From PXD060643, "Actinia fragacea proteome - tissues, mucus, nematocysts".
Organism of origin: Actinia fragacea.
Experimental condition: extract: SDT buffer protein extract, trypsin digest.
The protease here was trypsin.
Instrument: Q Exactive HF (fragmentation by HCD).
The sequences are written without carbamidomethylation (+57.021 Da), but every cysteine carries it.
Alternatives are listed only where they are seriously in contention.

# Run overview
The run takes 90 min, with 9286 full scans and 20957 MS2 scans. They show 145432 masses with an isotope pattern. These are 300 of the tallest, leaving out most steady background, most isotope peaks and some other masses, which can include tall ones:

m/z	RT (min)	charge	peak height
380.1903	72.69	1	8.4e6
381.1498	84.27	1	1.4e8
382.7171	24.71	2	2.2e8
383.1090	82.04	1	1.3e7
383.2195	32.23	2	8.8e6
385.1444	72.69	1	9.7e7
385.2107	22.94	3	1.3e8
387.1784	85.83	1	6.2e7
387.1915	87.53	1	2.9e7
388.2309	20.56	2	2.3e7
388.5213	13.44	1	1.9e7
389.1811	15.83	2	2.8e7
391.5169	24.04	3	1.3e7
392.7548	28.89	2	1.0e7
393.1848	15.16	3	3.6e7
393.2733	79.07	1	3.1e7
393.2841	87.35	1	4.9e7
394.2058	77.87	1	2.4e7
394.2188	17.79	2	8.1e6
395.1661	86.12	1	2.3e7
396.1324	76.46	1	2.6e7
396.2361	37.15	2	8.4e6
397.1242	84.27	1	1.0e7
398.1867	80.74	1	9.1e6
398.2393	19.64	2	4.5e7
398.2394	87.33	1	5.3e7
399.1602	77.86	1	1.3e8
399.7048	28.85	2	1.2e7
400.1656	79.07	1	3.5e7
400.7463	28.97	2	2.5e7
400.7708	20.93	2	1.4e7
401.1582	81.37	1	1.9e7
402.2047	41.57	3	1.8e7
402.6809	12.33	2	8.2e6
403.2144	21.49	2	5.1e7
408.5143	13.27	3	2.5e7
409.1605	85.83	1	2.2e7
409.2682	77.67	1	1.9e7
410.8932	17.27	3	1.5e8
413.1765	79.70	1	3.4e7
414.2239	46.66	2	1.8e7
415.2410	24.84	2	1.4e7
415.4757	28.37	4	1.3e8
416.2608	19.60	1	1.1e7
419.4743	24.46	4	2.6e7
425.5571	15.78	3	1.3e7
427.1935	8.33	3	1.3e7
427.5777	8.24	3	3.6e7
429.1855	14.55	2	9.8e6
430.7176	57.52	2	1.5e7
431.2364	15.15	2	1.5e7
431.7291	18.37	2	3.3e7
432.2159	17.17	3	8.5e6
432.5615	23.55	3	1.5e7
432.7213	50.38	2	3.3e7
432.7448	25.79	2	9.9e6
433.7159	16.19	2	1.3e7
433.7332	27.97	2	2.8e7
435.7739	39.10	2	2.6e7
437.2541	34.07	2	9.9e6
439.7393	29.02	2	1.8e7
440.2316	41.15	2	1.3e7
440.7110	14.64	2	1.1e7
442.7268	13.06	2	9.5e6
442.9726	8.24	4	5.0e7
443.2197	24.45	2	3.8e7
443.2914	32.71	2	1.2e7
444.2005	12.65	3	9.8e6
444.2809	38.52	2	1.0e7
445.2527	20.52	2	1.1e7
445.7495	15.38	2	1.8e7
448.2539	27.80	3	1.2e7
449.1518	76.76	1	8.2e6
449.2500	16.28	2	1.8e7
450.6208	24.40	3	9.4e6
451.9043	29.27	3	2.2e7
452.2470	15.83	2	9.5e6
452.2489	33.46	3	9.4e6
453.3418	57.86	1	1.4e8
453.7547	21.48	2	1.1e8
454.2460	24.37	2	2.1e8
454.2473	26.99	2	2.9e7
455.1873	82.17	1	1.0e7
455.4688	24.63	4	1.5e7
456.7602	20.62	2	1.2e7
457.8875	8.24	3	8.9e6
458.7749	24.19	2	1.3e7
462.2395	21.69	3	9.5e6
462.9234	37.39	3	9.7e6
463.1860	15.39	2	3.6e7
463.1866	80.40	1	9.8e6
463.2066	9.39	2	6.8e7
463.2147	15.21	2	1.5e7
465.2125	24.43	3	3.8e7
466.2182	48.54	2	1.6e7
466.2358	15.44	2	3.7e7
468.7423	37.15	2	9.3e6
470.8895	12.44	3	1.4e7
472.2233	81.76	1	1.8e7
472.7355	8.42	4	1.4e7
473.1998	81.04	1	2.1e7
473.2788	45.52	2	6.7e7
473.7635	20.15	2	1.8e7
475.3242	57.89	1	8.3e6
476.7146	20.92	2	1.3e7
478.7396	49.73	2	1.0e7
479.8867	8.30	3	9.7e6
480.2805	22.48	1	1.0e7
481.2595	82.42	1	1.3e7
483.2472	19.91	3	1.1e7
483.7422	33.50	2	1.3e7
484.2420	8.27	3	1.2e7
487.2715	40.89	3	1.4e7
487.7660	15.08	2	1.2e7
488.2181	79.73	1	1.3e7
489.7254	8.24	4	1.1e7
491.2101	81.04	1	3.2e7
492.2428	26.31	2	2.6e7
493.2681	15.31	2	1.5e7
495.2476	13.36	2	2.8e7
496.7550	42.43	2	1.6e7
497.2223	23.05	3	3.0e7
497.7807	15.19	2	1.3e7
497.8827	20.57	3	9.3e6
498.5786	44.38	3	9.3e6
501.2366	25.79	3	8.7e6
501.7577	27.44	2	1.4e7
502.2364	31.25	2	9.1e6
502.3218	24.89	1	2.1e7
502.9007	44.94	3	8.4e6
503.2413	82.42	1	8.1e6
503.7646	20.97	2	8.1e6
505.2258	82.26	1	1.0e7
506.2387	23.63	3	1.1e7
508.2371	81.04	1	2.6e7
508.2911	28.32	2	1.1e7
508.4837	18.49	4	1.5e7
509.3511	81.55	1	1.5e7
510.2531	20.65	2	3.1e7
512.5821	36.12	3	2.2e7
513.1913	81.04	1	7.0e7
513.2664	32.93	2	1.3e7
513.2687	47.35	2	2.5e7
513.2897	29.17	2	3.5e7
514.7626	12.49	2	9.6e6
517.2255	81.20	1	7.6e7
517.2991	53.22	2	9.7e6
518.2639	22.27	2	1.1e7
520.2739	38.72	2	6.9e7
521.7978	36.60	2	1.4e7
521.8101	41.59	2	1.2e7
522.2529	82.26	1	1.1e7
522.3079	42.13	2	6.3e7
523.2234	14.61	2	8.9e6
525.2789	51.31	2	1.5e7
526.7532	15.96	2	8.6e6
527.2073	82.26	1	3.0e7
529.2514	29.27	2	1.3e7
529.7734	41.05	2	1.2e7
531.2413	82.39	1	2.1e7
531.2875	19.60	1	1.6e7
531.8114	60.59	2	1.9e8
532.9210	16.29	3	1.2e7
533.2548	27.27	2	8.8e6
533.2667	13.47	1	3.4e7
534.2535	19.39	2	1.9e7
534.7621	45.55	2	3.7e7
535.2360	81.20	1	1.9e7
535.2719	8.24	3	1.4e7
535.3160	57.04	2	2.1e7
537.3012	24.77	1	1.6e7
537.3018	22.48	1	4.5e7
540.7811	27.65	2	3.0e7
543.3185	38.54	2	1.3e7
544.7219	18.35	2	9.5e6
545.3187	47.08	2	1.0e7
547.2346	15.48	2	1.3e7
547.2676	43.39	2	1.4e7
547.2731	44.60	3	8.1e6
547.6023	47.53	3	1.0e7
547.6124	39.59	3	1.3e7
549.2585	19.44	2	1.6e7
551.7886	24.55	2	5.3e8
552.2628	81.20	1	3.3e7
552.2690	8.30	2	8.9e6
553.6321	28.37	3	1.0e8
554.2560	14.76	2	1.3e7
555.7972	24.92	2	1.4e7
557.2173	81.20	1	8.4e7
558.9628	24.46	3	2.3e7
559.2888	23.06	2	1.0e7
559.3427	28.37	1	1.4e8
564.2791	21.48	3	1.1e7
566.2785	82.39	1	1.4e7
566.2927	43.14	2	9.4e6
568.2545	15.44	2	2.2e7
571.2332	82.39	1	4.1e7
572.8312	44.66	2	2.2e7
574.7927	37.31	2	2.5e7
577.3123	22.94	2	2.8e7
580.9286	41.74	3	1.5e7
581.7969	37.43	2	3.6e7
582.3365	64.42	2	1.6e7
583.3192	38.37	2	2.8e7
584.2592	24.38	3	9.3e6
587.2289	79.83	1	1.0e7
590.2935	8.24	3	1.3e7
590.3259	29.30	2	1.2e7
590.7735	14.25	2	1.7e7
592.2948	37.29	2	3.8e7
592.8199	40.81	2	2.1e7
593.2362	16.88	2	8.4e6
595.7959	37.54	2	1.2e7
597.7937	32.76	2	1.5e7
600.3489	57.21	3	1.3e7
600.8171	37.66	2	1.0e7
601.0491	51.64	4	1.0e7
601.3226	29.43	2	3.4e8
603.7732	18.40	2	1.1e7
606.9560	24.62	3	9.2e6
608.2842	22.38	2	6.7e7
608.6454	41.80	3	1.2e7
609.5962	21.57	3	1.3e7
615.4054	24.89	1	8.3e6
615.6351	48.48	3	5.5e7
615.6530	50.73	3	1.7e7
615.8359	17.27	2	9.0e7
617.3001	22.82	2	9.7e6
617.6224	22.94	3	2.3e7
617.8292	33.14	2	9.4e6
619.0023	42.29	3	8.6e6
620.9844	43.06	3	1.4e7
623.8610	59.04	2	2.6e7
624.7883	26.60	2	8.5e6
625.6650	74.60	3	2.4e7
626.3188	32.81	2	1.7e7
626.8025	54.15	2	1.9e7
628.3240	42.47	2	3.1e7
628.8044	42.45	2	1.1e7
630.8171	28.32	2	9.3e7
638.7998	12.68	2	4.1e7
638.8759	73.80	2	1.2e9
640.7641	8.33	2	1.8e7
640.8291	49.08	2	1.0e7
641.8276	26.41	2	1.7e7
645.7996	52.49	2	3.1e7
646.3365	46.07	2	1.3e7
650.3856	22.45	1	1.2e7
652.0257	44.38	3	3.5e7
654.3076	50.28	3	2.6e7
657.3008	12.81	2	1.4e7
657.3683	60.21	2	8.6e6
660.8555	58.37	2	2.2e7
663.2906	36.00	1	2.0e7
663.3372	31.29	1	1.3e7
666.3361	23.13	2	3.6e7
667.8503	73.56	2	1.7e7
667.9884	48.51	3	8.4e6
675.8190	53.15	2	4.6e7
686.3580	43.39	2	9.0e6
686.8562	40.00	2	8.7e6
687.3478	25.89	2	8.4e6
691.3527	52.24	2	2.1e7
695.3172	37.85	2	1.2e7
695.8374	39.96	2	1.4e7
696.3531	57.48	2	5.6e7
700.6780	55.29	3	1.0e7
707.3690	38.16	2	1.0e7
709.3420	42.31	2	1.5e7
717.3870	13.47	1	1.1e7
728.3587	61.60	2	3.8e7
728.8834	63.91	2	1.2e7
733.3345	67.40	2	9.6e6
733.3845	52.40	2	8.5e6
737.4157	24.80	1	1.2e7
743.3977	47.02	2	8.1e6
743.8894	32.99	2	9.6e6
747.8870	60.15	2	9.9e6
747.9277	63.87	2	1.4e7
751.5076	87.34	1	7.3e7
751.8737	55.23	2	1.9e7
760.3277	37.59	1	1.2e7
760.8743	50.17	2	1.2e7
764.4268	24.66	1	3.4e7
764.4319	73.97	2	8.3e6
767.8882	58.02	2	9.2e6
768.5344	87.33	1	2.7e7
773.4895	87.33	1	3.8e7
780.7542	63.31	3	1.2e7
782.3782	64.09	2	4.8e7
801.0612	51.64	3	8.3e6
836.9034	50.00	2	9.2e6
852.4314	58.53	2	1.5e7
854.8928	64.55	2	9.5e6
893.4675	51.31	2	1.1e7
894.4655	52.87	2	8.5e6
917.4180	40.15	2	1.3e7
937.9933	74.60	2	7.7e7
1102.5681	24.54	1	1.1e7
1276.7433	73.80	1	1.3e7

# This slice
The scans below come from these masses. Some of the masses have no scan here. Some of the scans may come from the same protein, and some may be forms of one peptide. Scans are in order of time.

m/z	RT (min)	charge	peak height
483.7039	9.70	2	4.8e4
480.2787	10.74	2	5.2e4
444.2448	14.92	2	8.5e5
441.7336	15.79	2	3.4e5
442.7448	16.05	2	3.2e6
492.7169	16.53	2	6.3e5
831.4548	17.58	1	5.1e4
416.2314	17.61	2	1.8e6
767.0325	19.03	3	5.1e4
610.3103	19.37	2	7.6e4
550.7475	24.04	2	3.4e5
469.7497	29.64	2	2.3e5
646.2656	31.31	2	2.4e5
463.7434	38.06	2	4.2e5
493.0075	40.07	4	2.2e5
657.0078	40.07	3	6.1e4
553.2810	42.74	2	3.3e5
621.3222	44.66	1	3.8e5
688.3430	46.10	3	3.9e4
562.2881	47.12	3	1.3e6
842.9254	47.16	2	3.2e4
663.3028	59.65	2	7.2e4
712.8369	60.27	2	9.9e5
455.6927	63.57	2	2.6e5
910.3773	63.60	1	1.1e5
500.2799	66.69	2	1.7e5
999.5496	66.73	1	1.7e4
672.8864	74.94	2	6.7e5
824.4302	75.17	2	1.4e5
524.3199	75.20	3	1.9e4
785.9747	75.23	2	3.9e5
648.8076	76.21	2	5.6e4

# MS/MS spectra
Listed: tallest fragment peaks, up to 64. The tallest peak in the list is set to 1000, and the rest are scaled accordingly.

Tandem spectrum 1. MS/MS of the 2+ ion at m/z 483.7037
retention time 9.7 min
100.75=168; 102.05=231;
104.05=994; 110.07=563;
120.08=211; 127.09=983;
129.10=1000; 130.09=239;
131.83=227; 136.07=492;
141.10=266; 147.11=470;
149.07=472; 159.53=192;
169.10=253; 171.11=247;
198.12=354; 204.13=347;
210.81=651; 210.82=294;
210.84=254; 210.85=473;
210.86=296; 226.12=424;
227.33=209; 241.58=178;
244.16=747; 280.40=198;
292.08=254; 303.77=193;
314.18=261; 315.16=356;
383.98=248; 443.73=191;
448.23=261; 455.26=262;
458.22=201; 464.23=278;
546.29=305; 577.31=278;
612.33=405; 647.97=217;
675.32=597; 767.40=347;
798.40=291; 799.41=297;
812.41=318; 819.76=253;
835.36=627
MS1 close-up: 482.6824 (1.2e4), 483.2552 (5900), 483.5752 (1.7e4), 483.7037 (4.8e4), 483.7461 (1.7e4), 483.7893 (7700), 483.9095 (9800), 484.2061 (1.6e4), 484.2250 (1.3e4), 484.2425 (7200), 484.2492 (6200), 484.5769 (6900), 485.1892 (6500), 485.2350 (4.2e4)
Shortlist:
1. MCEDVQGK (99%)
Source protein: Small ribosomal subunit protein eS1 (LOC116287354, A0A6P8H362, Actinia tenebrosa)
Ions assigned: y1 at 147.11, y2 at 204.13, y5 at 546.29, y6 at 675.32, y7 at 835.36, b2 at 292.08, y1-H2O at 129.10, y1-NH3 at 130.09, y3-H2O at 314.18, y3-NH3 at 315.16, imm E at 102.05, imm M at 104.05

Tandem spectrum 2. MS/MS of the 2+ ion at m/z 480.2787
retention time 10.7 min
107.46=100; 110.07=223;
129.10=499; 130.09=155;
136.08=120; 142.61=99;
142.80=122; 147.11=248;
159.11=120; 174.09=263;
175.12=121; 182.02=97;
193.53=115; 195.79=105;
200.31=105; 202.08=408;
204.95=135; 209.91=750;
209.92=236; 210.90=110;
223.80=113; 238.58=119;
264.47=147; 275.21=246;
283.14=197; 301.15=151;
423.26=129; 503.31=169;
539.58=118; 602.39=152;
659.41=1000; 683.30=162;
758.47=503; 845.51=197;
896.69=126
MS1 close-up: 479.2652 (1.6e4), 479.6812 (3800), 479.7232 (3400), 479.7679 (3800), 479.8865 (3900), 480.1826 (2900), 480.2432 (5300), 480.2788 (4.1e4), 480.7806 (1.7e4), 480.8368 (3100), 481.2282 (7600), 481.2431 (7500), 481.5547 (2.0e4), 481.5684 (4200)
Shortlist:
1. NSVGVLDKK (99%)
Source protein: Uncharacterized protein LOC116306312 (LOC116306312, A0A6P8J3P4, Actinia tenebrosa)
Ions assigned: y1 at 147.11, y2 at 275.21, y4 at 503.31, y5 at 602.39, y6 at 659.41, y7 at 758.47, y8 at 845.51, y8++ at 423.26, b2 at 202.08, b3 at 301.15, y1-H2O at 129.10, y1-NH3 at 130.09, b3-H2O at 283.14, a2 at 174.09

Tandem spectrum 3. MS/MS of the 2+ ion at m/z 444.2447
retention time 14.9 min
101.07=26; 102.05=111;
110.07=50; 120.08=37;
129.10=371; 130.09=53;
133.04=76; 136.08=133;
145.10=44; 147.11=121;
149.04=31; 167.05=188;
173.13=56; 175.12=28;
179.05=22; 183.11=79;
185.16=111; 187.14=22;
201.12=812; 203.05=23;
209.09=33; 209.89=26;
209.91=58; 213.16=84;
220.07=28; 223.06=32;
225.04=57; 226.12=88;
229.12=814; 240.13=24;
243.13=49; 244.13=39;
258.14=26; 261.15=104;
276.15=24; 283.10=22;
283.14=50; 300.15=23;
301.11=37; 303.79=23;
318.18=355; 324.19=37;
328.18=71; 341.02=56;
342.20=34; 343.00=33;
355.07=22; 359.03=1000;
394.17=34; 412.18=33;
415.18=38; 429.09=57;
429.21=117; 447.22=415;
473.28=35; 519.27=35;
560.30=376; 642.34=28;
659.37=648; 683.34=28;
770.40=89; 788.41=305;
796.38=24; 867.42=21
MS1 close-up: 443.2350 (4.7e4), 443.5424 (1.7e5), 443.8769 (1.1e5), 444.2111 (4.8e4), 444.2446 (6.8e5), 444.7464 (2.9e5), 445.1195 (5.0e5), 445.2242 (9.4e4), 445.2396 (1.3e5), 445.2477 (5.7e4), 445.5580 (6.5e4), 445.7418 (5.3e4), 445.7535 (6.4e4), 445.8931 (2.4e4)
Shortlist:
1. VEVIEGNK (99%)
Source protein: Uncharacterized protein LOC116293536 (LOC116293536, A0A6P8HW66, Actinia tenebrosa)
Ions assigned: y1 at 147.11, y2 at 261.15, y3 at 318.18, y4 at 447.22, y5 at 560.30, y6 at 659.37, y7 at 788.41, b2 at 229.12, b3 at 328.18, y1-H2O at 129.10, y1-NH3 at 130.09, y2-NH3 at 244.13, y4-H2O at 429.21, y6-NH3 at 642.34, y7-H2O at 770.40, a2 at 201.12, internal-VI-CO at 185.16, internal-VI at 213.16, internal-IE at 243.13, internal-EGN-H2O at 283.10, internal-IEG at 300.15, internal-EGN at 301.11, internal-EVI-H2O at 324.19, internal-EVI at 342.20, imm E at 102.05

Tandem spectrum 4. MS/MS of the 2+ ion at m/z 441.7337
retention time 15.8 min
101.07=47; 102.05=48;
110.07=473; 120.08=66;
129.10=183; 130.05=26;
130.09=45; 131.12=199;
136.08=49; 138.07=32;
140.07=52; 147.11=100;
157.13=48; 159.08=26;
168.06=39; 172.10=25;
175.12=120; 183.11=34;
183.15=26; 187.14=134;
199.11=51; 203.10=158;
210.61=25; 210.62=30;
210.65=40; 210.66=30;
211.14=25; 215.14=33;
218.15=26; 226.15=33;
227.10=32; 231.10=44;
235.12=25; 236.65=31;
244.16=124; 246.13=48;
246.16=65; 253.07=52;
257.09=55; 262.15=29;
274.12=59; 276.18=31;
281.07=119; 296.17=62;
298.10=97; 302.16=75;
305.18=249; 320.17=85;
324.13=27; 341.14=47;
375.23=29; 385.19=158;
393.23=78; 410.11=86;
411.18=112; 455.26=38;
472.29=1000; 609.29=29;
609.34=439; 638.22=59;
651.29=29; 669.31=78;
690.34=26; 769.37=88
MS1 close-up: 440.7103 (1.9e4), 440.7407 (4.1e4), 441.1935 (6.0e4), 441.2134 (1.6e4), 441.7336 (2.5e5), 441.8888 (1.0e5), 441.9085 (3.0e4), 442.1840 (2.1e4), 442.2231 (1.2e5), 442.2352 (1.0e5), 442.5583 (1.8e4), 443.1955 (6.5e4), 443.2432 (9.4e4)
Shortlist:
1. LCHPISR (50%)
2. LCHPLSR (50%)
Mass alone cannot separate the I and L versions.
Source protein: Uncharacterized protein LOC116306312 (LOC116306312, A0A6P8J3P4, Actinia tenebrosa)
Ions assigned for the first candidate: y1 at 175.12, y2 at 262.15, y3 at 375.23, y4 at 472.29, y4++ at 236.65, y5 at 609.34, y5++ at 305.18, y6 at 769.37, y6++ at 385.19, b2 at 274.12, b3 at 411.18, y4-NH3 at 455.26, y5-H2O++ at 296.17, b6-H2O at 690.34, a2 at 246.13, internal-PI-CO at 183.15, internal-PI at 211.14, internal-HP at 235.12, internal-CH at 298.10, imm H at 110.07

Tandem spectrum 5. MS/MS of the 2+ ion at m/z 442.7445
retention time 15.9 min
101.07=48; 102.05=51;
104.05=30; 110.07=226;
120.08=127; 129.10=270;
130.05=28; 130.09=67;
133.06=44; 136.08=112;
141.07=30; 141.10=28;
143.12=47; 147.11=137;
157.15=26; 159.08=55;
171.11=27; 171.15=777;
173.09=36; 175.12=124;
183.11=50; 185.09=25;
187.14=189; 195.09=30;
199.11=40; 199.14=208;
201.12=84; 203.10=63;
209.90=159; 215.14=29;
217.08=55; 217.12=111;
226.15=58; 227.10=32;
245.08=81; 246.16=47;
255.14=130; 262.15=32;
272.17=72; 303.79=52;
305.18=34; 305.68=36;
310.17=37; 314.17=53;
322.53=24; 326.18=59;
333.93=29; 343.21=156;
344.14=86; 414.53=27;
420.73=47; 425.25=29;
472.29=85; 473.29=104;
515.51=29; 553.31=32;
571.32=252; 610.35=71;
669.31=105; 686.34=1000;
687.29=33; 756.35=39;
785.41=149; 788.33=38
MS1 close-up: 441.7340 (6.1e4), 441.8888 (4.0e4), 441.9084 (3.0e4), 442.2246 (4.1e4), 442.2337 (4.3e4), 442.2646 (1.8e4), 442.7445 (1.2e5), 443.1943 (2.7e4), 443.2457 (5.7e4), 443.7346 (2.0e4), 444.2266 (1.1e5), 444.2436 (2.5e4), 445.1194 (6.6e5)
Shortlist:
1. VVDEVAPR (99%)
Source protein: Uncharacterized protein LOC116306312 (LOC116306312, A0A6P8J3P4, Actinia tenebrosa)
Ions assigned: y1 at 175.12, y2 at 272.17, y3 at 343.21, y5 at 571.32, y6 at 686.34, y7 at 785.41, b2 at 199.14, b3 at 314.17, y2-NH3 at 255.14, y3-NH3 at 326.18, y4-NH3 at 425.25, y5-H2O at 553.31, a2 at 171.15, internal-VA-CO at 143.12, internal-VA at 171.11, internal-DE-CO at 217.08, internal-DE at 245.08, internal-VDE at 344.14, imm E at 102.05

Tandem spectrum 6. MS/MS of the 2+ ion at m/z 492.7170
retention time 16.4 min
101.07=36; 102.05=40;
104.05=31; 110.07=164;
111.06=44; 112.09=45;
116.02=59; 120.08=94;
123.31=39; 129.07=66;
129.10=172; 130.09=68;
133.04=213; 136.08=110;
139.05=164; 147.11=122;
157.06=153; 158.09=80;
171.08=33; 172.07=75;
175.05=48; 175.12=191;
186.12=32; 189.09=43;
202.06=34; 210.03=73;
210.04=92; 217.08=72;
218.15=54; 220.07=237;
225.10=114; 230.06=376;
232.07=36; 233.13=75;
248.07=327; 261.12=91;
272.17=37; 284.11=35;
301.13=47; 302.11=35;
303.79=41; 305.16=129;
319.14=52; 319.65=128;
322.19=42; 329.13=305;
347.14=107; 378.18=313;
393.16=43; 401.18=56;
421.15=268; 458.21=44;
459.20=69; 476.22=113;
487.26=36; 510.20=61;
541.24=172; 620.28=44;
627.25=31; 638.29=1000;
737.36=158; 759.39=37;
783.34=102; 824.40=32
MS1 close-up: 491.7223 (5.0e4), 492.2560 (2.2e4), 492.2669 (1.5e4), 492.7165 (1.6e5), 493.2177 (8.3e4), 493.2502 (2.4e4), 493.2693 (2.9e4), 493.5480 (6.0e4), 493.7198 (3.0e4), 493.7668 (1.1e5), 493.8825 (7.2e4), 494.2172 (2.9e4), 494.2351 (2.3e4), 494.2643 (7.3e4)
Shortlist:
1. CSVPYCAK (99%)
Source protein: Cysteine-rich motor neuron 1 protein-like (LOC116286641, A0A6P8GZY7, Actinia tenebrosa)
Ions assigned: y1 at 147.11, y2 at 218.15, y3 at 378.18, y4 at 541.24, y5 at 638.29, y5++ at 319.65, y6 at 737.36, y7 at 824.40, b2 at 248.07, b3 at 347.14, y1-H2O at 129.10, y1-NH3 at 130.09, b2-H2O at 230.06, b3-H2O at 329.13, a1 at 133.04, a2 at 220.07, a3 at 319.14, internal-CA at 232.07, internal-PY-CO at 233.13, internal-PY at 261.12, internal-PYC at 421.15, imm Y at 136.08

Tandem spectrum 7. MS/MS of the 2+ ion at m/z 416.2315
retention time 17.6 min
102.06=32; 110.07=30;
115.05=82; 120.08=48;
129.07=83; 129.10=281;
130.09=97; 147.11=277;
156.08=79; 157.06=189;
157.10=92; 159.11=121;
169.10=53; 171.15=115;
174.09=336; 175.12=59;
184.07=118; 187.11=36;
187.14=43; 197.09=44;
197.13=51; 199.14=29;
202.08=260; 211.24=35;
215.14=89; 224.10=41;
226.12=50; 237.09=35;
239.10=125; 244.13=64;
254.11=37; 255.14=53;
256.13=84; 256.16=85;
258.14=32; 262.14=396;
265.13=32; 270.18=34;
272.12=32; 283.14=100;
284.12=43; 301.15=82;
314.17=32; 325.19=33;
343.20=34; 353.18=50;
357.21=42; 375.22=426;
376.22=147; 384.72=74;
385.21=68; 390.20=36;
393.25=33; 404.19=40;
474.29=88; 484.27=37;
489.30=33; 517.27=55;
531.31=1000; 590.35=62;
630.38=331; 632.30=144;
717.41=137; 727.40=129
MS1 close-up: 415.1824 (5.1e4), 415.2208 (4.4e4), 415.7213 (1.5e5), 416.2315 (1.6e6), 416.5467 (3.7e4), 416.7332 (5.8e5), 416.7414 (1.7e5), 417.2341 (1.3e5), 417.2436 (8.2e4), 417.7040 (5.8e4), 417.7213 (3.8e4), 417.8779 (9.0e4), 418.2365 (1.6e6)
Relative to scan 2, this peptide measures about 128.09 Da lighter. The peaks in common include that scan's b2, b3 and y1. Moved by the same mass: that scan's y4 to 375.22 (y3 here), y5 to 474.29 (y4 here), y6 to 531.31 (y5 here), y7 to 630.38 (y6 here), y8 to 717.41 (y7 here).
Shortlist:
1. NSVGVLDK (99%)
Source protein: Uncharacterized protein LOC116306312 (LOC116306312, A0A6P8J3P4, Actinia tenebrosa)
Ions assigned: y1 at 147.11, y2 at 262.14, y3 at 375.22, y4 at 474.29, y5 at 531.31, y6 at 630.38, y7 at 717.41, b2 at 202.08, b3 at 301.15, y1-H2O at 129.10, y1-NH3 at 130.09, y2-H2O at 244.13, y3-H2O at 357.21, b2-H2O at 184.07, b3-H2O at 283.14, b3-NH3 at 284.12, a2 at 174.09, internal-VG at 157.10, internal-SV-CO at 159.11, internal-SV-H2O at 169.10, internal-SV at 187.11, internal-VGV at 256.16, internal-GVL at 270.18, internal-SVGV at 343.20, internal-GVLD at 385.21

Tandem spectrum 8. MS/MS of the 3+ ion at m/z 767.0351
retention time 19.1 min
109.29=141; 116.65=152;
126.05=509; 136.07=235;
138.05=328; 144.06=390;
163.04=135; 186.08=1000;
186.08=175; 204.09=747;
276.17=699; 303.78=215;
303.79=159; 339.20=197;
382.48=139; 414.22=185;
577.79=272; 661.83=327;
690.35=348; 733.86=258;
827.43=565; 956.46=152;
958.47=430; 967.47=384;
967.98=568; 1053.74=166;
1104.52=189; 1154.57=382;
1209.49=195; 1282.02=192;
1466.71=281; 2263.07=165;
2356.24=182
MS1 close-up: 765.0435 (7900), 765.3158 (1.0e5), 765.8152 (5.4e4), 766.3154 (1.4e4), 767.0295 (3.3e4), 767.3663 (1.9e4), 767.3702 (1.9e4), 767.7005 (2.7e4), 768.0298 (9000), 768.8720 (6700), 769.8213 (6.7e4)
Shortlist: no confident match

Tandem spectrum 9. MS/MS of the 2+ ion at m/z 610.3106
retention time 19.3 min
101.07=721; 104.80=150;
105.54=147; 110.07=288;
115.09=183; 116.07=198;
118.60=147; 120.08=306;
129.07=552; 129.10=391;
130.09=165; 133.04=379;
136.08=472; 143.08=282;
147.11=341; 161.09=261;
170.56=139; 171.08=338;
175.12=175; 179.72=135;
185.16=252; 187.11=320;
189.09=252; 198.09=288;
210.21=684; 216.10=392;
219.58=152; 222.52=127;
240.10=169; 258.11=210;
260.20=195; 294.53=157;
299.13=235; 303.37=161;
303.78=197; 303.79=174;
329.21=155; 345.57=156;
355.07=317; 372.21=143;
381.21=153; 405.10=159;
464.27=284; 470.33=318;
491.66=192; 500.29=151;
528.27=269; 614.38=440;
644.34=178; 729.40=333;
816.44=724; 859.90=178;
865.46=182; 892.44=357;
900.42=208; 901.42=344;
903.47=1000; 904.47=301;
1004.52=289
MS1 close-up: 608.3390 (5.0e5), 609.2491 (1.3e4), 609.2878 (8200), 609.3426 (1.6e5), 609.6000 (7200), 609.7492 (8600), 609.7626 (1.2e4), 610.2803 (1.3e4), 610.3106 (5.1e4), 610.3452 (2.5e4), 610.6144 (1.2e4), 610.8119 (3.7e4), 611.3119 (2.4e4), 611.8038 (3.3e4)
Shortlist:
1. GASTSSDSGPILK (99%)
Source protein: Grainyhead-like protein 2 homolog isoform X1 (LOC116297570, A0A6P8IAD2, Actinia tenebrosa)
Ions assigned: y1 at 147.11, y2 at 260.20, y4 at 470.33, y6 at 614.38, y7 at 729.40, y8 at 816.44, y9 at 903.47, y10 at 1004.52, b2 at 129.07, b3 at 216.10, y1-H2O at 129.10, y1-NH3 at 130.09, b3-H2O at 198.09, b4-H2O at 299.13, a2 at 101.07

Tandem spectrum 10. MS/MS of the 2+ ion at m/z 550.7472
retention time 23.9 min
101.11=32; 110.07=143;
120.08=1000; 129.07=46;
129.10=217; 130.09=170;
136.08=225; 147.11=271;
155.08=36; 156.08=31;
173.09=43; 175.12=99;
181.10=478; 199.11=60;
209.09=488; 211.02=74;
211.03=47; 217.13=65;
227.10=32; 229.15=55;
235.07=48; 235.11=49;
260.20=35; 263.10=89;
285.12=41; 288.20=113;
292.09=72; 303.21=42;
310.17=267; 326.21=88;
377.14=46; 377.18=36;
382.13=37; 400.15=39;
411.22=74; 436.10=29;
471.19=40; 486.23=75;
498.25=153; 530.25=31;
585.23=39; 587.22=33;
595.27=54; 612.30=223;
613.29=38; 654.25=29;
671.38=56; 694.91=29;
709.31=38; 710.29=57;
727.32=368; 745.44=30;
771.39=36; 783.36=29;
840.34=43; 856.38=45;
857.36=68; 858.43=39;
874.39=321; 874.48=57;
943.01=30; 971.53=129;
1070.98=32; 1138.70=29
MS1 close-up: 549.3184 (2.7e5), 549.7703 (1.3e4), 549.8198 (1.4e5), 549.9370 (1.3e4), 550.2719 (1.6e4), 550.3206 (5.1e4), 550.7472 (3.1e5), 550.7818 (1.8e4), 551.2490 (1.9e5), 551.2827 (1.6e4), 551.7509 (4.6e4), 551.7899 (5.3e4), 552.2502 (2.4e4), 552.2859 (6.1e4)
Shortlist:
1. EPFDNSTYK (99%)
Source protein: Uncharacterized protein LOC116294805 (LOC116294805, A0A6P8HS82, Actinia tenebrosa)
Ions assigned: y1 at 147.11, y2 at 310.17, y3 at 411.22, y4 at 498.25, y5 at 612.30, y6 at 727.32, y7 at 874.39, y8++ at 486.23, b2 at 227.10, y1-H2O at 129.10, y1-NH3 at 130.09, y5-NH3 at 595.27, y6-H2O at 709.31, y6-NH3 at 710.29, y7-H2O at 856.38, y7-NH3 at 857.36, b2-H2O at 209.09, b4-H2O at 471.19, b5-H2O at 585.23, a2 at 199.11, internal-FD-CO at 235.11, internal-FD at 263.10, internal-FDN at 377.14, imm K at 101.11, imm F at 120.08, imm Y at 136.08

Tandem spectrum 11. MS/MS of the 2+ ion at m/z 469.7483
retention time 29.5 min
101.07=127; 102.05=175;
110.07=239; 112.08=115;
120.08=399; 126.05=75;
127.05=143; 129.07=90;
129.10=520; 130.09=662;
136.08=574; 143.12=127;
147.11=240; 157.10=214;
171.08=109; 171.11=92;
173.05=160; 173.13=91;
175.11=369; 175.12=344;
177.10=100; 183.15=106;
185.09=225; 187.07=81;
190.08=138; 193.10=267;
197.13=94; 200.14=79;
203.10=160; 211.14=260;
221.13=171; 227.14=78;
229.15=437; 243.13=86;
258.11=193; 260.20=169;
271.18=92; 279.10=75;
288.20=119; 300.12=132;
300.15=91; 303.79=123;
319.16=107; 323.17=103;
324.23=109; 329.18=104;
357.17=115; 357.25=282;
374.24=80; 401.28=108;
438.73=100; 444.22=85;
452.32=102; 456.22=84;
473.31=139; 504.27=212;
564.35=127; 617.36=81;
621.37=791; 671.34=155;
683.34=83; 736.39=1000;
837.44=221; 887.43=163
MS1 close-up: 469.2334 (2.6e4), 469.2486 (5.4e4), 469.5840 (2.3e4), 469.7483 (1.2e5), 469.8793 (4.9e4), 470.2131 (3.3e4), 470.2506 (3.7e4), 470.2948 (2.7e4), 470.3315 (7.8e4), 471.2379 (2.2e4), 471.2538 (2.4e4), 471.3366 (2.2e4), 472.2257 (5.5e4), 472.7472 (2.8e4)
Shortlist:
1. TTDGYLLR (99%)
Source protein: Small ribosomal subunit protein eS1 (LOC116287354, A0A6P8H362, Actinia tenebrosa)
Ions assigned: y1 at 175.12, y2 at 288.20, y3 at 401.28, y4 at 564.35, y5 at 621.37, y6 at 736.39, y7 at 837.44, b2 at 203.10, y2-NH3 at 271.18, b2-H2O at 185.09, b3-H2O at 300.12, a2 at 175.11, imm Y at 136.08

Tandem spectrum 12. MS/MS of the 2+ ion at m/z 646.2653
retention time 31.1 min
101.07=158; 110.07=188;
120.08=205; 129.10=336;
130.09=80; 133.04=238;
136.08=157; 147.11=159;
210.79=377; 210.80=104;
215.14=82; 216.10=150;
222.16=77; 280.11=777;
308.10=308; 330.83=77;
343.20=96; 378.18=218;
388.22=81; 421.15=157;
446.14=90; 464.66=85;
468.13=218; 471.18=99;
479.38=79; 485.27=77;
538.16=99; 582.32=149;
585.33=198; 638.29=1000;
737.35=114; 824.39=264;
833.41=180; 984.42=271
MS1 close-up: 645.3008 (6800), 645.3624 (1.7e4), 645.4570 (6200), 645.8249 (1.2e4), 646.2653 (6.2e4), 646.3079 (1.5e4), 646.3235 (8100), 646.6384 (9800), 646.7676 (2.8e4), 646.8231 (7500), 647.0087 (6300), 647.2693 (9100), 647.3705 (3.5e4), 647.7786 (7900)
Against scan 6, the neutral mass is about 307.10 Da heavier. Recurring here: that scan's y1, y3, y5, y6 and y7.
Shortlist:
1. CFCSVPYCAK (99%)
Source protein: Cysteine-rich motor neuron 1 protein-like (LOC116286641, A0A6P8GZY7, Actinia tenebrosa)
Ions assigned: y1 at 147.11, y3 at 378.18, y5 at 638.29, y6 at 737.35, y7 at 824.39, y8 at 984.42, b2 at 308.10, b3 at 468.13, y1-H2O at 129.10, y1-NH3 at 130.09, a1 at 133.04, a2 at 280.11, internal-PYC at 421.15, imm F at 120.08, imm Y at 136.08

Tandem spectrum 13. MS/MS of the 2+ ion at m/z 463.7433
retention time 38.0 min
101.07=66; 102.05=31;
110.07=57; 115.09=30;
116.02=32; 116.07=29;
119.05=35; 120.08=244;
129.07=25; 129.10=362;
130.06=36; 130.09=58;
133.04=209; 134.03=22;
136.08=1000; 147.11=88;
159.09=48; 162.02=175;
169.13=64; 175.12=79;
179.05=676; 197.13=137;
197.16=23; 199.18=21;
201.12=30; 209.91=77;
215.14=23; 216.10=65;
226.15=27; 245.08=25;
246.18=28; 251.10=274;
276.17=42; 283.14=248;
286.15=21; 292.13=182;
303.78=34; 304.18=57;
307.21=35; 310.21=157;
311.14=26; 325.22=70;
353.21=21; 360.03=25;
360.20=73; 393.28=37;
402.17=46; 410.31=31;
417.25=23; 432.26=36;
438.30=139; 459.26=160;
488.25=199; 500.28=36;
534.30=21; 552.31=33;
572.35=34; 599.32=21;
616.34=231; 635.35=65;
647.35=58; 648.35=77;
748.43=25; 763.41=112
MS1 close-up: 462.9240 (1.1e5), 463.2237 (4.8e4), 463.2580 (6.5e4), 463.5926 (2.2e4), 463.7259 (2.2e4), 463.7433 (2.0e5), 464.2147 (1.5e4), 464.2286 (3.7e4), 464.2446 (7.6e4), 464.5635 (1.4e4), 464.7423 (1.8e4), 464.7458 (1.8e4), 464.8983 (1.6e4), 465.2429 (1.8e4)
Shortlist:
1. YFKPVLC (95%)
Source protein: Uncharacterized protein LOC116306312 (LOC116306312, A0A6P8J3P4, Actinia tenebrosa)
Ions assigned: y1 at 179.05, y2 at 292.13, y4 at 488.25, y5 at 616.34, y6 at 763.41, b2 at 311.14, b5 at 635.35, b6 at 748.43, y5-NH3 at 599.32, a2 at 283.14, internal-PV-CO at 169.13, internal-PV at 197.13, internal-KP at 226.15, internal-FK at 276.17, internal-PVL at 310.21, internal-KPV at 325.22, internal-KPVL at 438.30, imm F at 120.08, imm C(cam) at 133.04, imm Y at 136.08

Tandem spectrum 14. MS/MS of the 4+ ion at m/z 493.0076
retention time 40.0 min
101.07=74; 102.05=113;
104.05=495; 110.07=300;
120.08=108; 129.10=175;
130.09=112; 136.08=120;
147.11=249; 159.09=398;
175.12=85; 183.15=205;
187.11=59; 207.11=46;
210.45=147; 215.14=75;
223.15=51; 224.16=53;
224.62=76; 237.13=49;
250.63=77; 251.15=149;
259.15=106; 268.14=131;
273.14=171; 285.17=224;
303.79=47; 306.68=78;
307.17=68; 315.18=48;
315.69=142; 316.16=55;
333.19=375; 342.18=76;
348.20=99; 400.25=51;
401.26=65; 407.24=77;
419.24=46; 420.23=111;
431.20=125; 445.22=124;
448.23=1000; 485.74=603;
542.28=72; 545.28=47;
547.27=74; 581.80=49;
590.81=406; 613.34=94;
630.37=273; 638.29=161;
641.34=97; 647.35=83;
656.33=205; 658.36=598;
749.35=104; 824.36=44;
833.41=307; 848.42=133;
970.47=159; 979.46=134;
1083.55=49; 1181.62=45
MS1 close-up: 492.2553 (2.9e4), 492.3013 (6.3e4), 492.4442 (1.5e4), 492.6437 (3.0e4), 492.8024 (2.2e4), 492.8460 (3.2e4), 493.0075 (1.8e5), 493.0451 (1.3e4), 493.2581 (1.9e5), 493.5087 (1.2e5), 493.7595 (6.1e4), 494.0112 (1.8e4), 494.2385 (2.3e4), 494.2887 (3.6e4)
Shortlist:
1. QRYPIMPIHGEGSAVWK (99%)
Source protein: Uncharacterized protein LOC116306312 (LOC116306312, A0A6P8J3P4, Actinia tenebrosa)
Ions assigned: y1 at 147.11, y2 at 333.19, y6 at 647.35, y8 at 833.41, y9 at 970.47, y9++ at 485.74, y10 at 1083.55, y10++ at 542.28, y11++ at 590.81, y12++ at 656.33, b2 at 285.17, b3 at 448.23, b3++ at 224.62, b4 at 545.28, b4++ at 273.14, b5 at 658.36, y1-H2O at 129.10, y1-NH3 at 130.09, y2-H2O at 315.18, y2-NH3 at 316.16, y11-H2O++ at 581.80, b2-NH3 at 268.14, b3-NH3 at 431.20, b5-NH3 at 641.34, a1 at 101.07, a3 at 420.23, a5 at 630.37, internal-IH-CO at 223.15, internal-IH at 251.15, internal-PIM at 342.18, internal-PIH at 348.20, imm E at 102.05, imm M at 104.05, imm H at 110.07, imm Y at 136.08, imm W at 159.09

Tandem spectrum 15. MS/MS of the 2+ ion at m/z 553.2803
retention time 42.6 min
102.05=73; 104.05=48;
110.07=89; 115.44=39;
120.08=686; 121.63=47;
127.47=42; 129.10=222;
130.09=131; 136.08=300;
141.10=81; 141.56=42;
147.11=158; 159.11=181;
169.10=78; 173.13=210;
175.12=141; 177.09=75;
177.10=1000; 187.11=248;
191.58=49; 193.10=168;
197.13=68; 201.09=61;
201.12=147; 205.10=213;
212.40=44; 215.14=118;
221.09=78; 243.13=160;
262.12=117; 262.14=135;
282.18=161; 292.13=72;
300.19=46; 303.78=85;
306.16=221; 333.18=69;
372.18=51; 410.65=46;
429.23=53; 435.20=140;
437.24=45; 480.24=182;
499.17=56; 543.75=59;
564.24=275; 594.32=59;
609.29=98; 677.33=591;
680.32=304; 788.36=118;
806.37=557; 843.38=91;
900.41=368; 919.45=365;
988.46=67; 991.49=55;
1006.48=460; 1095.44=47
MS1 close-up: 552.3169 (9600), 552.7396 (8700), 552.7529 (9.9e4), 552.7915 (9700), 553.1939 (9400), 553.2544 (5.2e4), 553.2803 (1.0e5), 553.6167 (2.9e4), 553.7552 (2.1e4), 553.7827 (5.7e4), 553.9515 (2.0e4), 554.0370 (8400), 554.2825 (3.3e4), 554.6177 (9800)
Shortlist:
1. VSLEIEEMR (99%)
Source protein: Uncharacterized protein LOC116306312 (LOC116306312, A0A6P8J3P4, Actinia tenebrosa)
Ions assigned: y1 at 175.12, y2 at 306.16, y3 at 435.20, y4 at 564.24, y5 at 677.33, y6 at 806.37, y7 at 919.45, y8 at 1006.48, b2 at 187.11, b3 at 300.19, b4 at 429.23, y6-H2O at 788.36, b2-H2O at 169.10, b3-H2O at 282.18, a2 at 159.11, internal-EIE at 372.18, imm E at 102.05, imm M at 104.05

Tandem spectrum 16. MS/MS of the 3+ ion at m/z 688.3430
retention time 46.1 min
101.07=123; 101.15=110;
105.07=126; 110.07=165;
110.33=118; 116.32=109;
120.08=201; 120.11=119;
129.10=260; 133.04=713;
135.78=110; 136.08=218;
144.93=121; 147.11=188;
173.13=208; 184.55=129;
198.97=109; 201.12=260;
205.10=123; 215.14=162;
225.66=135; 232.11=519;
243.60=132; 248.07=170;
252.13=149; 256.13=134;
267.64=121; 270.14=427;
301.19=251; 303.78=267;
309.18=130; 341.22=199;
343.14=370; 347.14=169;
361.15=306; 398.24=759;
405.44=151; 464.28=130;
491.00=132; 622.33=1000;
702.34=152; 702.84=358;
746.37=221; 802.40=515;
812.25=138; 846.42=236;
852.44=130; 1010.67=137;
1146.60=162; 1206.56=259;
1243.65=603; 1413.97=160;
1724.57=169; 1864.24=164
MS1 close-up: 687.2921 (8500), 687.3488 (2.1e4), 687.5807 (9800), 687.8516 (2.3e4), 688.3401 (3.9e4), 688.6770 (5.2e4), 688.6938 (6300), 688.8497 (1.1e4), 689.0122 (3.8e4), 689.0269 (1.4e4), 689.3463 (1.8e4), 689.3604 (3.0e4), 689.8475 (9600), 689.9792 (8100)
Shortlist:
1. ISCVSLCPPHQILCPPGK (99%)
Source protein: Cysteine-rich motor neuron 1 protein-like (LOC116286641, A0A6P8GZY7, Actinia tenebrosa)
Ions assigned: y1 at 147.11, y3 at 301.19, y4 at 398.24, y10 at 1146.60, y11 at 1243.65, y11++ at 622.33, y12++ at 702.34, y14++ at 802.40, b2 at 201.12, b3 at 361.15, y1-H2O at 129.10, b3-H2O at 343.14, a2 at 173.13, internal-PPG at 252.13, internal-SCV at 347.14, imm Q at 101.07, imm H at 110.07, imm C(cam) at 133.04

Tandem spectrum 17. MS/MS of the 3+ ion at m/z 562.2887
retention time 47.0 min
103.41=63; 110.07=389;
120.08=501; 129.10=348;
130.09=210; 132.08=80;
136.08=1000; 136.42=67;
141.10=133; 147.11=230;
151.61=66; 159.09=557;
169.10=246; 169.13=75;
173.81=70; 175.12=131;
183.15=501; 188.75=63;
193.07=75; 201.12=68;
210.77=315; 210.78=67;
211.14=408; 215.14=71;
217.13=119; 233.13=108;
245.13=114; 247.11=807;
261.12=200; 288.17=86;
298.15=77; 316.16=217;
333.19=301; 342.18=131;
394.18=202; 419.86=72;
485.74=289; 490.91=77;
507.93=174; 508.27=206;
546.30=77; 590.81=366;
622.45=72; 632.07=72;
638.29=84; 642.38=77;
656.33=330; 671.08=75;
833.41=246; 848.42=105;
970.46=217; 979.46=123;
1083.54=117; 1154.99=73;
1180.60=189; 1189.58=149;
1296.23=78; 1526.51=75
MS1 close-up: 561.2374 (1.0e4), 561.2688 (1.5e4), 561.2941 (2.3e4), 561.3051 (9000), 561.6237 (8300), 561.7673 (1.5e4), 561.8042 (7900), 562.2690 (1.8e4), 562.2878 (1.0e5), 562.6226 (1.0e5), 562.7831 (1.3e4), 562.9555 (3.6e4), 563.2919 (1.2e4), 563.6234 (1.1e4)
Compared with scan 14, this peptide measures about 284.16 Da lighter. The peaks in common include scan 14's y1, y2, y8, y9, y9++, y10, y11++ and y12++. Shifted by that mass: scan 14's b4 to 261.12 (b2 here).
Shortlist:
1. YPIMPIHGEGSAVWK (99%)
Source protein: Uncharacterized protein LOC116306312 (LOC116306312, A0A6P8J3P4, Actinia tenebrosa)
Ions assigned: y1 at 147.11, y2 at 333.19, y8 at 833.41, y9 at 970.46, y9++ at 485.74, y10 at 1083.54, y11 at 1180.60, y11++ at 590.81, y12++ at 656.33, y14+++ at 507.93, b2 at 261.12, y1-H2O at 129.10, y1-NH3 at 130.09, y2-NH3 at 316.16, a2 at 233.13, internal-PI-CO at 183.15, internal-PI at 211.14, internal-IM-CO at 217.13, internal-IM at 245.13, internal-PIM at 342.18, imm H at 110.07, imm Y at 136.08, imm W at 159.09, y14+++ iso1 at 508.27

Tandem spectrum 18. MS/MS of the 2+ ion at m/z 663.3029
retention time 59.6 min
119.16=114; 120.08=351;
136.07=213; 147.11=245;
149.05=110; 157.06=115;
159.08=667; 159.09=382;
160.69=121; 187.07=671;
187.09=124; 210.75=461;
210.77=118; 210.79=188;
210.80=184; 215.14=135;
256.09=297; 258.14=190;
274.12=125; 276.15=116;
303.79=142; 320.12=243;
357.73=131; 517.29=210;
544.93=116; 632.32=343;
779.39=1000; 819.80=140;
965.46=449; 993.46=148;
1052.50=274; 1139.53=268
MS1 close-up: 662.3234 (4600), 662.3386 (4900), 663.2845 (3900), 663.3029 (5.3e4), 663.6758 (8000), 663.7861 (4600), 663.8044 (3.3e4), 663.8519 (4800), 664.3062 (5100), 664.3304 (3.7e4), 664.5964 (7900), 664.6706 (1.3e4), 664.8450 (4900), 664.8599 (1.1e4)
Shortlist:
1. DASSWFDLQEK (99%)
Source protein: Uncharacterized protein LOC116306312 (LOC116306312, A0A6P8J3P4, Actinia tenebrosa)
Ions assigned: y1 at 147.11, y2 at 276.15, y4 at 517.29, y5 at 632.32, y6 at 779.39, y7 at 965.46, y8 at 1052.50, y9 at 1139.53, b2 at 187.07, y2-H2O at 258.14, b3-H2O at 256.09, a2 at 159.08, internal-SW at 274.12, imm F at 120.08, imm W at 159.09

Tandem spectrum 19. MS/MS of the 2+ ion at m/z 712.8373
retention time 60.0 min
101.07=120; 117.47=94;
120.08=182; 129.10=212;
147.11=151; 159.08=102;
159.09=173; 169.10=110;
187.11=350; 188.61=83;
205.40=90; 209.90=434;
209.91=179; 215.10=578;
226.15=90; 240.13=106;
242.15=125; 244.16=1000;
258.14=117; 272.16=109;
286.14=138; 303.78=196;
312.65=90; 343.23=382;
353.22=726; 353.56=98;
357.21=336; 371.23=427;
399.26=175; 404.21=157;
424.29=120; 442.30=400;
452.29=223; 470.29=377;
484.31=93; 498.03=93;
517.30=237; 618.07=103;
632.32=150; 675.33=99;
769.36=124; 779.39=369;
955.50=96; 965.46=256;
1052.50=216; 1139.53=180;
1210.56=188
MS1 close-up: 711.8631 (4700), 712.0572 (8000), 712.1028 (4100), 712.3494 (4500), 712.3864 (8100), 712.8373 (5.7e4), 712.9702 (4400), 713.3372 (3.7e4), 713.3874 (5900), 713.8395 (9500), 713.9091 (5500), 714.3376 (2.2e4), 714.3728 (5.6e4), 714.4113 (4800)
Relative to scan 18, this peptide measures about 99.07 Da heavier. The peaks in common include scan 18's y1, y4, y5, y6, y7, y8 and y9. Shifted by that mass: scan 18's b2 to 286.14 (b3 here).
Shortlist:
1. VDASSWFDLQEK (99%)
Source protein: Uncharacterized protein LOC116306312 (LOC116306312, A0A6P8J3P4, Actinia tenebrosa)
Ions assigned: y1 at 147.11, y3 at 404.21, y4 at 517.30, y5 at 632.32, y6 at 779.39, y7 at 965.46, y8 at 1052.50, y9 at 1139.53, y10 at 1210.56, b2 at 215.10, b3 at 286.14, y1-H2O at 129.10, a2 at 187.11, a3 at 258.14, imm Q at 101.07, imm F at 120.08, imm W at 159.09

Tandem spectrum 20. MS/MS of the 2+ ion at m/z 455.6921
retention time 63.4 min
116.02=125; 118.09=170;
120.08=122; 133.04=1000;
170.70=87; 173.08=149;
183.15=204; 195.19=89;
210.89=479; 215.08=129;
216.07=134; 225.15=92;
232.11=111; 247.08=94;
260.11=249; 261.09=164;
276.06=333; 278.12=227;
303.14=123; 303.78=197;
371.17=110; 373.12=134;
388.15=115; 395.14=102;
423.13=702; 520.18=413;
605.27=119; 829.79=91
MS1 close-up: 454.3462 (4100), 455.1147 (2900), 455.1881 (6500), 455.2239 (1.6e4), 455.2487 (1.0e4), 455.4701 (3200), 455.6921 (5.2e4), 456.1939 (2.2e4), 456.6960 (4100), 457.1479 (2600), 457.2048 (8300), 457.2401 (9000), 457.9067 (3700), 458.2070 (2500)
Shortlist:
1. CDFPICV (98%)
Source protein: Cysteine-rich motor neuron 1 protein-like (LOC116286641, A0A6P8GZY7, Actinia tenebrosa)
Ions assigned: y1 at 118.09, y2 at 278.12, b2 at 276.06, b3 at 423.13, b4 at 520.18, y2-H2O at 260.11, a1 at 133.04, a3 at 395.14, internal-PIC at 371.17, imm F at 120.08

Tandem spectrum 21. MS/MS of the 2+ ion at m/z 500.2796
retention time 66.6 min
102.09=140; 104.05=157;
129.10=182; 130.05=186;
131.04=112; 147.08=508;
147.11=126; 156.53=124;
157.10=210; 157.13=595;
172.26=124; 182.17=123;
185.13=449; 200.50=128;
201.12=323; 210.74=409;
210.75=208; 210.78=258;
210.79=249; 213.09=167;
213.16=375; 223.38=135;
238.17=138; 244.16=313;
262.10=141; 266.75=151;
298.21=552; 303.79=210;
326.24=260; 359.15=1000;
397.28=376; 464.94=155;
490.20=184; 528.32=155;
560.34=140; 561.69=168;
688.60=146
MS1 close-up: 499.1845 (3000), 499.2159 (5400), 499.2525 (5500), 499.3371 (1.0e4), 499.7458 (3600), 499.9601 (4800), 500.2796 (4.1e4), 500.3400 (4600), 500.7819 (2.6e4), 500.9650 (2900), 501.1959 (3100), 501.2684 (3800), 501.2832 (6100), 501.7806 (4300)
Shortlist:
1. AILVIMPDQ (99%)
Source protein: Uncharacterized protein LOC116306312 (LOC116306312, A0A6P8J3P4, Actinia tenebrosa)
Ions assigned: y1 at 147.08, y2 at 262.10, y3 at 359.15, y4 at 490.20, b2 at 185.13, b3 at 298.21, b4 at 397.28, y1-NH3 at 130.05, a2 at 157.13, internal-PD at 213.09, internal-LV at 213.16, internal-ILV at 326.24, imm M at 104.05

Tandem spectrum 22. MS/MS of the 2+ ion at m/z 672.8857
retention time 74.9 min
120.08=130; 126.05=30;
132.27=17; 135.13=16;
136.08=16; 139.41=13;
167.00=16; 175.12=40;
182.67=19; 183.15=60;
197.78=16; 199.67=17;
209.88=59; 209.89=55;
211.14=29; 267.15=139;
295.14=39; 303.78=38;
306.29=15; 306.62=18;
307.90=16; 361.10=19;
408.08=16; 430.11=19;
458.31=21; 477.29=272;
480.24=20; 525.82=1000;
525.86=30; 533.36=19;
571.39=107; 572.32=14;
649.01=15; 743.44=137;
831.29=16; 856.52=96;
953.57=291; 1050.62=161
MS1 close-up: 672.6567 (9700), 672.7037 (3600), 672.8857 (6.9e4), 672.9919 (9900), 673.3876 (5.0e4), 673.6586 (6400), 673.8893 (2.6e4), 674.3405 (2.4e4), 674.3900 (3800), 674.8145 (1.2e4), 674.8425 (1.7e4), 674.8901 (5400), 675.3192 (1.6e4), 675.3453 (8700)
Shortlist:
1. FFPPIGDLGILR (99%)
Source protein: Uncharacterized protein LOC116306312 (LOC116306312, A0A6P8J3P4, Actinia tenebrosa)
Ions assigned: y1 at 175.12, y4 at 458.31, y5 at 571.39, y7 at 743.44, y8 at 856.52, y9 at 953.57, y9++ at 477.29, y10 at 1050.62, y10++ at 525.82, b2 at 295.14, a2 at 267.15, internal-PI-CO at 183.15, internal-PI at 211.14, internal-PPIGD at 480.24, imm F at 120.08

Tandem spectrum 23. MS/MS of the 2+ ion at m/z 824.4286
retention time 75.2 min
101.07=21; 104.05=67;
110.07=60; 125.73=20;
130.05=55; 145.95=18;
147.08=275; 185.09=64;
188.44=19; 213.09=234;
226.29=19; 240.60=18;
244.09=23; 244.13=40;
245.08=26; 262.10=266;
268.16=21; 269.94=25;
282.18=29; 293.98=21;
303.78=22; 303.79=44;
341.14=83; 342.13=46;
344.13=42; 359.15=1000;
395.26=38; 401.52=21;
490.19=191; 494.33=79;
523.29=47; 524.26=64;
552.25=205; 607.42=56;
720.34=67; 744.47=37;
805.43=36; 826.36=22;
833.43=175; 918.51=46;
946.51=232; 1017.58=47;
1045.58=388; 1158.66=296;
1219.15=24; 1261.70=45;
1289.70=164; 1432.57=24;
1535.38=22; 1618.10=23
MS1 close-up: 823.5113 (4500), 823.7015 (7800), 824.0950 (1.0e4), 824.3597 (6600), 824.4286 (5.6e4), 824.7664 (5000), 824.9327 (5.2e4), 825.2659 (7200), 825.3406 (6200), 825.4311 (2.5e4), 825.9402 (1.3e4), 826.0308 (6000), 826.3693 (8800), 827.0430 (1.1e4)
Against scan 21, the neutral mass is about 648.30 Da heavier. The peaks in common include scan 21's y1, y2, y3 and y4. Moved by the same mass: scan 21's b2 to 833.43 (b7 here), b3 to 946.51 (b8 here), b4 to 1045.58 (b9 here).
Shortlist:
1. WDLHPAILVIMPDQ (99%)
Source protein: Uncharacterized protein LOC116306312 (LOC116306312, A0A6P8J3P4, Actinia tenebrosa)
Ions assigned: y1 at 147.08, y2 at 262.10, y3 at 359.15, y4 at 490.19, b4 at 552.25, b6 at 720.34, b7 at 833.43, b8 at 946.51, b9 at 1045.58, b9++ at 523.29, b10 at 1158.66, b11 at 1289.70, y1-NH3 at 130.05, y2-H2O at 244.09, y2-NH3 at 245.08, y3-H2O at 341.14, y3-NH3 at 342.13, a4 at 524.26, a7 at 805.43, a9 at 1017.58, a11 at 1261.70, internal-PD-CO at 185.09, internal-PD at 213.09, internal-PAI at 282.18, internal-MPD at 344.13, internal-PAIL at 395.26, internal-PAILV at 494.33, internal-PAILVI at 607.42, imm Q at 101.07, imm M at 104.05, imm H at 110.07

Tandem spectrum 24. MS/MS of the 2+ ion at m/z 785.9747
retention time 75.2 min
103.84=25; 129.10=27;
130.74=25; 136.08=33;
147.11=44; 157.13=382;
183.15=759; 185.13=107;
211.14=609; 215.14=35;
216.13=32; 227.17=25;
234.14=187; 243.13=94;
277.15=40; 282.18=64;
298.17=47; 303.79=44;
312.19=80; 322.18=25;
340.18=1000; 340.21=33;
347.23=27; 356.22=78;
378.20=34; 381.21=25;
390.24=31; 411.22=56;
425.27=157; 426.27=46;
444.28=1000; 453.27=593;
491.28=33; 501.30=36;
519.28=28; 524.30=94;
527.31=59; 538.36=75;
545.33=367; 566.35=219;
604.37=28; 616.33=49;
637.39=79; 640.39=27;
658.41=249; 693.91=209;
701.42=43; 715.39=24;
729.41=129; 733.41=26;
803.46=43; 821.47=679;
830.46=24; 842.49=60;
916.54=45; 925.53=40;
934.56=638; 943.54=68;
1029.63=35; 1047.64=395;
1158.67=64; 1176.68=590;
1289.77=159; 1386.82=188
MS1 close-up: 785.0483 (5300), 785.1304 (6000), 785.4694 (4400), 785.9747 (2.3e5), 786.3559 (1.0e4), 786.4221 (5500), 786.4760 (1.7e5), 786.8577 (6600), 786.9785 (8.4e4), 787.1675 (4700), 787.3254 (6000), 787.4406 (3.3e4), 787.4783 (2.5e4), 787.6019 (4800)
Shortlist:
1. AIPLEIIYLTPLSK (99%)
Source protein: Uncharacterized protein LOC116306312 (LOC116306312, A0A6P8J3P4, Actinia tenebrosa)
Ions assigned: y1 at 147.11, y2 at 234.14, y3 at 347.23, y4 at 444.28, y5 at 545.33, y6 at 658.41, y7 at 821.47, y8 at 934.56, y9 at 1047.64, y10 at 1176.68, y11 at 1289.77, y12 at 1386.82, y12++ at 693.91, b2 at 185.13, b3 at 282.18, b5 at 524.30, b6 at 637.39, y1-H2O at 129.10, y2-H2O at 216.13, y4-H2O at 426.27, y5-H2O at 527.31, y6-H2O at 640.39, y7-H2O at 803.46, y8-H2O at 916.54, y9-H2O at 1029.63, y10-H2O at 1158.67, a2 at 157.13, internal-IP-CO at 183.15, internal-IP at 211.14, internal-LT at 215.14, internal-II at 227.17, internal-LE at 243.13, internal-IY at 277.15, internal-PLS at 298.17, internal-LTP at 312.19, internal-PLE-H2O at 322.18, internal-PLE at 340.18, internal-LEI at 356.22, internal-YLT at 378.20, internal-IIY at 390.24, internal-LTPL at 425.27, internal-IPLE at 453.27, internal-IYLT at 491.28, internal-EIIY at 519.28, internal-PLEII at 566.35, internal-PLEIIY at 729.41, imm Y at 136.08

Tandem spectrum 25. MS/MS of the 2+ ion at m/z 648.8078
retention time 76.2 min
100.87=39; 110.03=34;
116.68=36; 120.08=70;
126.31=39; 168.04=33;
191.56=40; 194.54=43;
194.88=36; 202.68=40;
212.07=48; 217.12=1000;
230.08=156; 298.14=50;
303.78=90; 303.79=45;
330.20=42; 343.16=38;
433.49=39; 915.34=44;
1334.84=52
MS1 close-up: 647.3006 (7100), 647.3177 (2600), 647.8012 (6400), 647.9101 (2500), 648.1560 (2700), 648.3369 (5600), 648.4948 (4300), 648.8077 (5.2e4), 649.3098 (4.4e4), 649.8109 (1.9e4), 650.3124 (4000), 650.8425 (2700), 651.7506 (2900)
Shortlist:
1. DNLENFSFLPT (65%)
Source protein: Uncharacterized protein LOC116306312 (LOC116306312, A0A6P8J3P4, Actinia tenebrosa), if the peptide is right
Ions assigned: y2 at 217.12, y3 at 330.20, b2 at 230.08, b3 at 343.16, b2-H2O at 212.07, imm F at 120.08

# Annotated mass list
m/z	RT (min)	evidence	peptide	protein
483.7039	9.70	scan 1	MCEDVQGK	Small ribosomal subunit protein eS1 (A0A6P8H362)
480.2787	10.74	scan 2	NSVGVLDKK	Uncharacterized protein LOC116306312 (A0A6P8J3P4)
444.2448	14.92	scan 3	VEVIEGNK	Uncharacterized protein LOC116293536 (A0A6P8HW66)
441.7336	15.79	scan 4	LCHPISR (I or L uncertain)	Uncharacterized protein LOC116306312 (A0A6P8J3P4)
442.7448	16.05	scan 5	VVDEVAPR	Uncharacterized protein LOC116306312 (A0A6P8J3P4)
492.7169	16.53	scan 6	CSVPYCAK	Cysteine-rich motor neuron 1 protein-like (A0A6P8GZY7)
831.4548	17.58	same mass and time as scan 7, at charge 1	NSVGVLDK	Uncharacterized protein LOC116306312 (A0A6P8J3P4)
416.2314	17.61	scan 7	NSVGVLDK	Uncharacterized protein LOC116306312 (A0A6P8J3P4)
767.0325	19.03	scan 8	no label	-
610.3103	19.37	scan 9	GASTSSDSGPILK	Grainyhead-like protein 2 homolog isoform X1 (A0A6P8IAD2)
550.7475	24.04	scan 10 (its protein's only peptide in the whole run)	EPFDNSTYK	Uncharacterized protein LOC116294805 (A0A6P8HS82) (rests on one peptide)
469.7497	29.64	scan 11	TTDGYLLR	Small ribosomal subunit protein eS1 (A0A6P8H362)
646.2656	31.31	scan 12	CFCSVPYCAK	Cysteine-rich motor neuron 1 protein-like (A0A6P8GZY7)
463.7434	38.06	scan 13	YFKPVLC	Uncharacterized protein LOC116306312 (A0A6P8J3P4)
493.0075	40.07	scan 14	QRYPIMPIHGEGSAVWK	Uncharacterized protein LOC116306312 (A0A6P8J3P4)
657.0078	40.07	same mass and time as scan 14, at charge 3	QRYPIMPIHGEGSAVWK	Uncharacterized protein LOC116306312 (A0A6P8J3P4)
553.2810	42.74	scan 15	VSLEIEEMR	Uncharacterized protein LOC116306312 (A0A6P8J3P4)
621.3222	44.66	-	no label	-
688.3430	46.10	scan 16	ISCVSLCPPHQILCPPGK	Cysteine-rich motor neuron 1 protein-like (A0A6P8GZY7)
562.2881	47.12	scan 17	YPIMPIHGEGSAVWK	Uncharacterized protein LOC116306312 (A0A6P8J3P4)
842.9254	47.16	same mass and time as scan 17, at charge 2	YPIMPIHGEGSAVWK	Uncharacterized protein LOC116306312 (A0A6P8J3P4)
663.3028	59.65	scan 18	DASSWFDLQEK	Uncharacterized protein LOC116306312 (A0A6P8J3P4)
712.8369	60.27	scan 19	VDASSWFDLQEK	Uncharacterized protein LOC116306312 (A0A6P8J3P4)
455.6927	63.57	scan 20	CDFPICV	Cysteine-rich motor neuron 1 protein-like (A0A6P8GZY7)
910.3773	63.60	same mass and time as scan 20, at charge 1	CDFPICV	Cysteine-rich motor neuron 1 protein-like (A0A6P8GZY7)
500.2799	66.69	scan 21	AILVIMPDQ	Uncharacterized protein LOC116306312 (A0A6P8J3P4)
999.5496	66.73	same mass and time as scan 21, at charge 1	AILVIMPDQ	Uncharacterized protein LOC116306312 (A0A6P8J3P4)
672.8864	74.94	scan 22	FFPPIGDLGILR	Uncharacterized protein LOC116306312 (A0A6P8J3P4)
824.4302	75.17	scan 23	WDLHPAILVIMPDQ	Uncharacterized protein LOC116306312 (A0A6P8J3P4)
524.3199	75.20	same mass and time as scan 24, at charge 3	AIPLEIIYLTPLSK	Uncharacterized protein LOC116306312 (A0A6P8J3P4)
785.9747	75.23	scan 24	AIPLEIIYLTPLSK	Uncharacterized protein LOC116306312 (A0A6P8J3P4)
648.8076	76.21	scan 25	DNLENFSFLPT (uncertain)	Uncharacterized protein LOC116306312 (A0A6P8J3P4), if the peptide is right

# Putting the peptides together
- Scans 1 and 11: 2 peptides of Small ribosomal subunit protein eS1 (LOC116287354, A0A6P8H362, Actinia tenebrosa). These scans cover residues 86-93 and 128-135 of its 261 residues.
- Scans 2, 4, 5, 7, 13, 14, 15, 17, 18, 19, 21, 22, 23 and 24: 14 peptides of Uncharacterized protein LOC116306312 (LOC116306312, A0A6P8J3P4, Actinia tenebrosa). These scans cover residues 171-179, 198-204, 229-240, 282-288, 297-304, 450-463, 529-537, 551-579 and 692-705 of its 705 residues. Scan 25 may belong here too.
- Scans 6, 12, 16 and 20: 4 peptides of Cysteine-rich motor neuron 1 protein-like (LOC116286641, A0A6P8GZY7, Actinia tenebrosa). These scans cover residues 92-101, 135-152 and 169-175 of its 175 residues.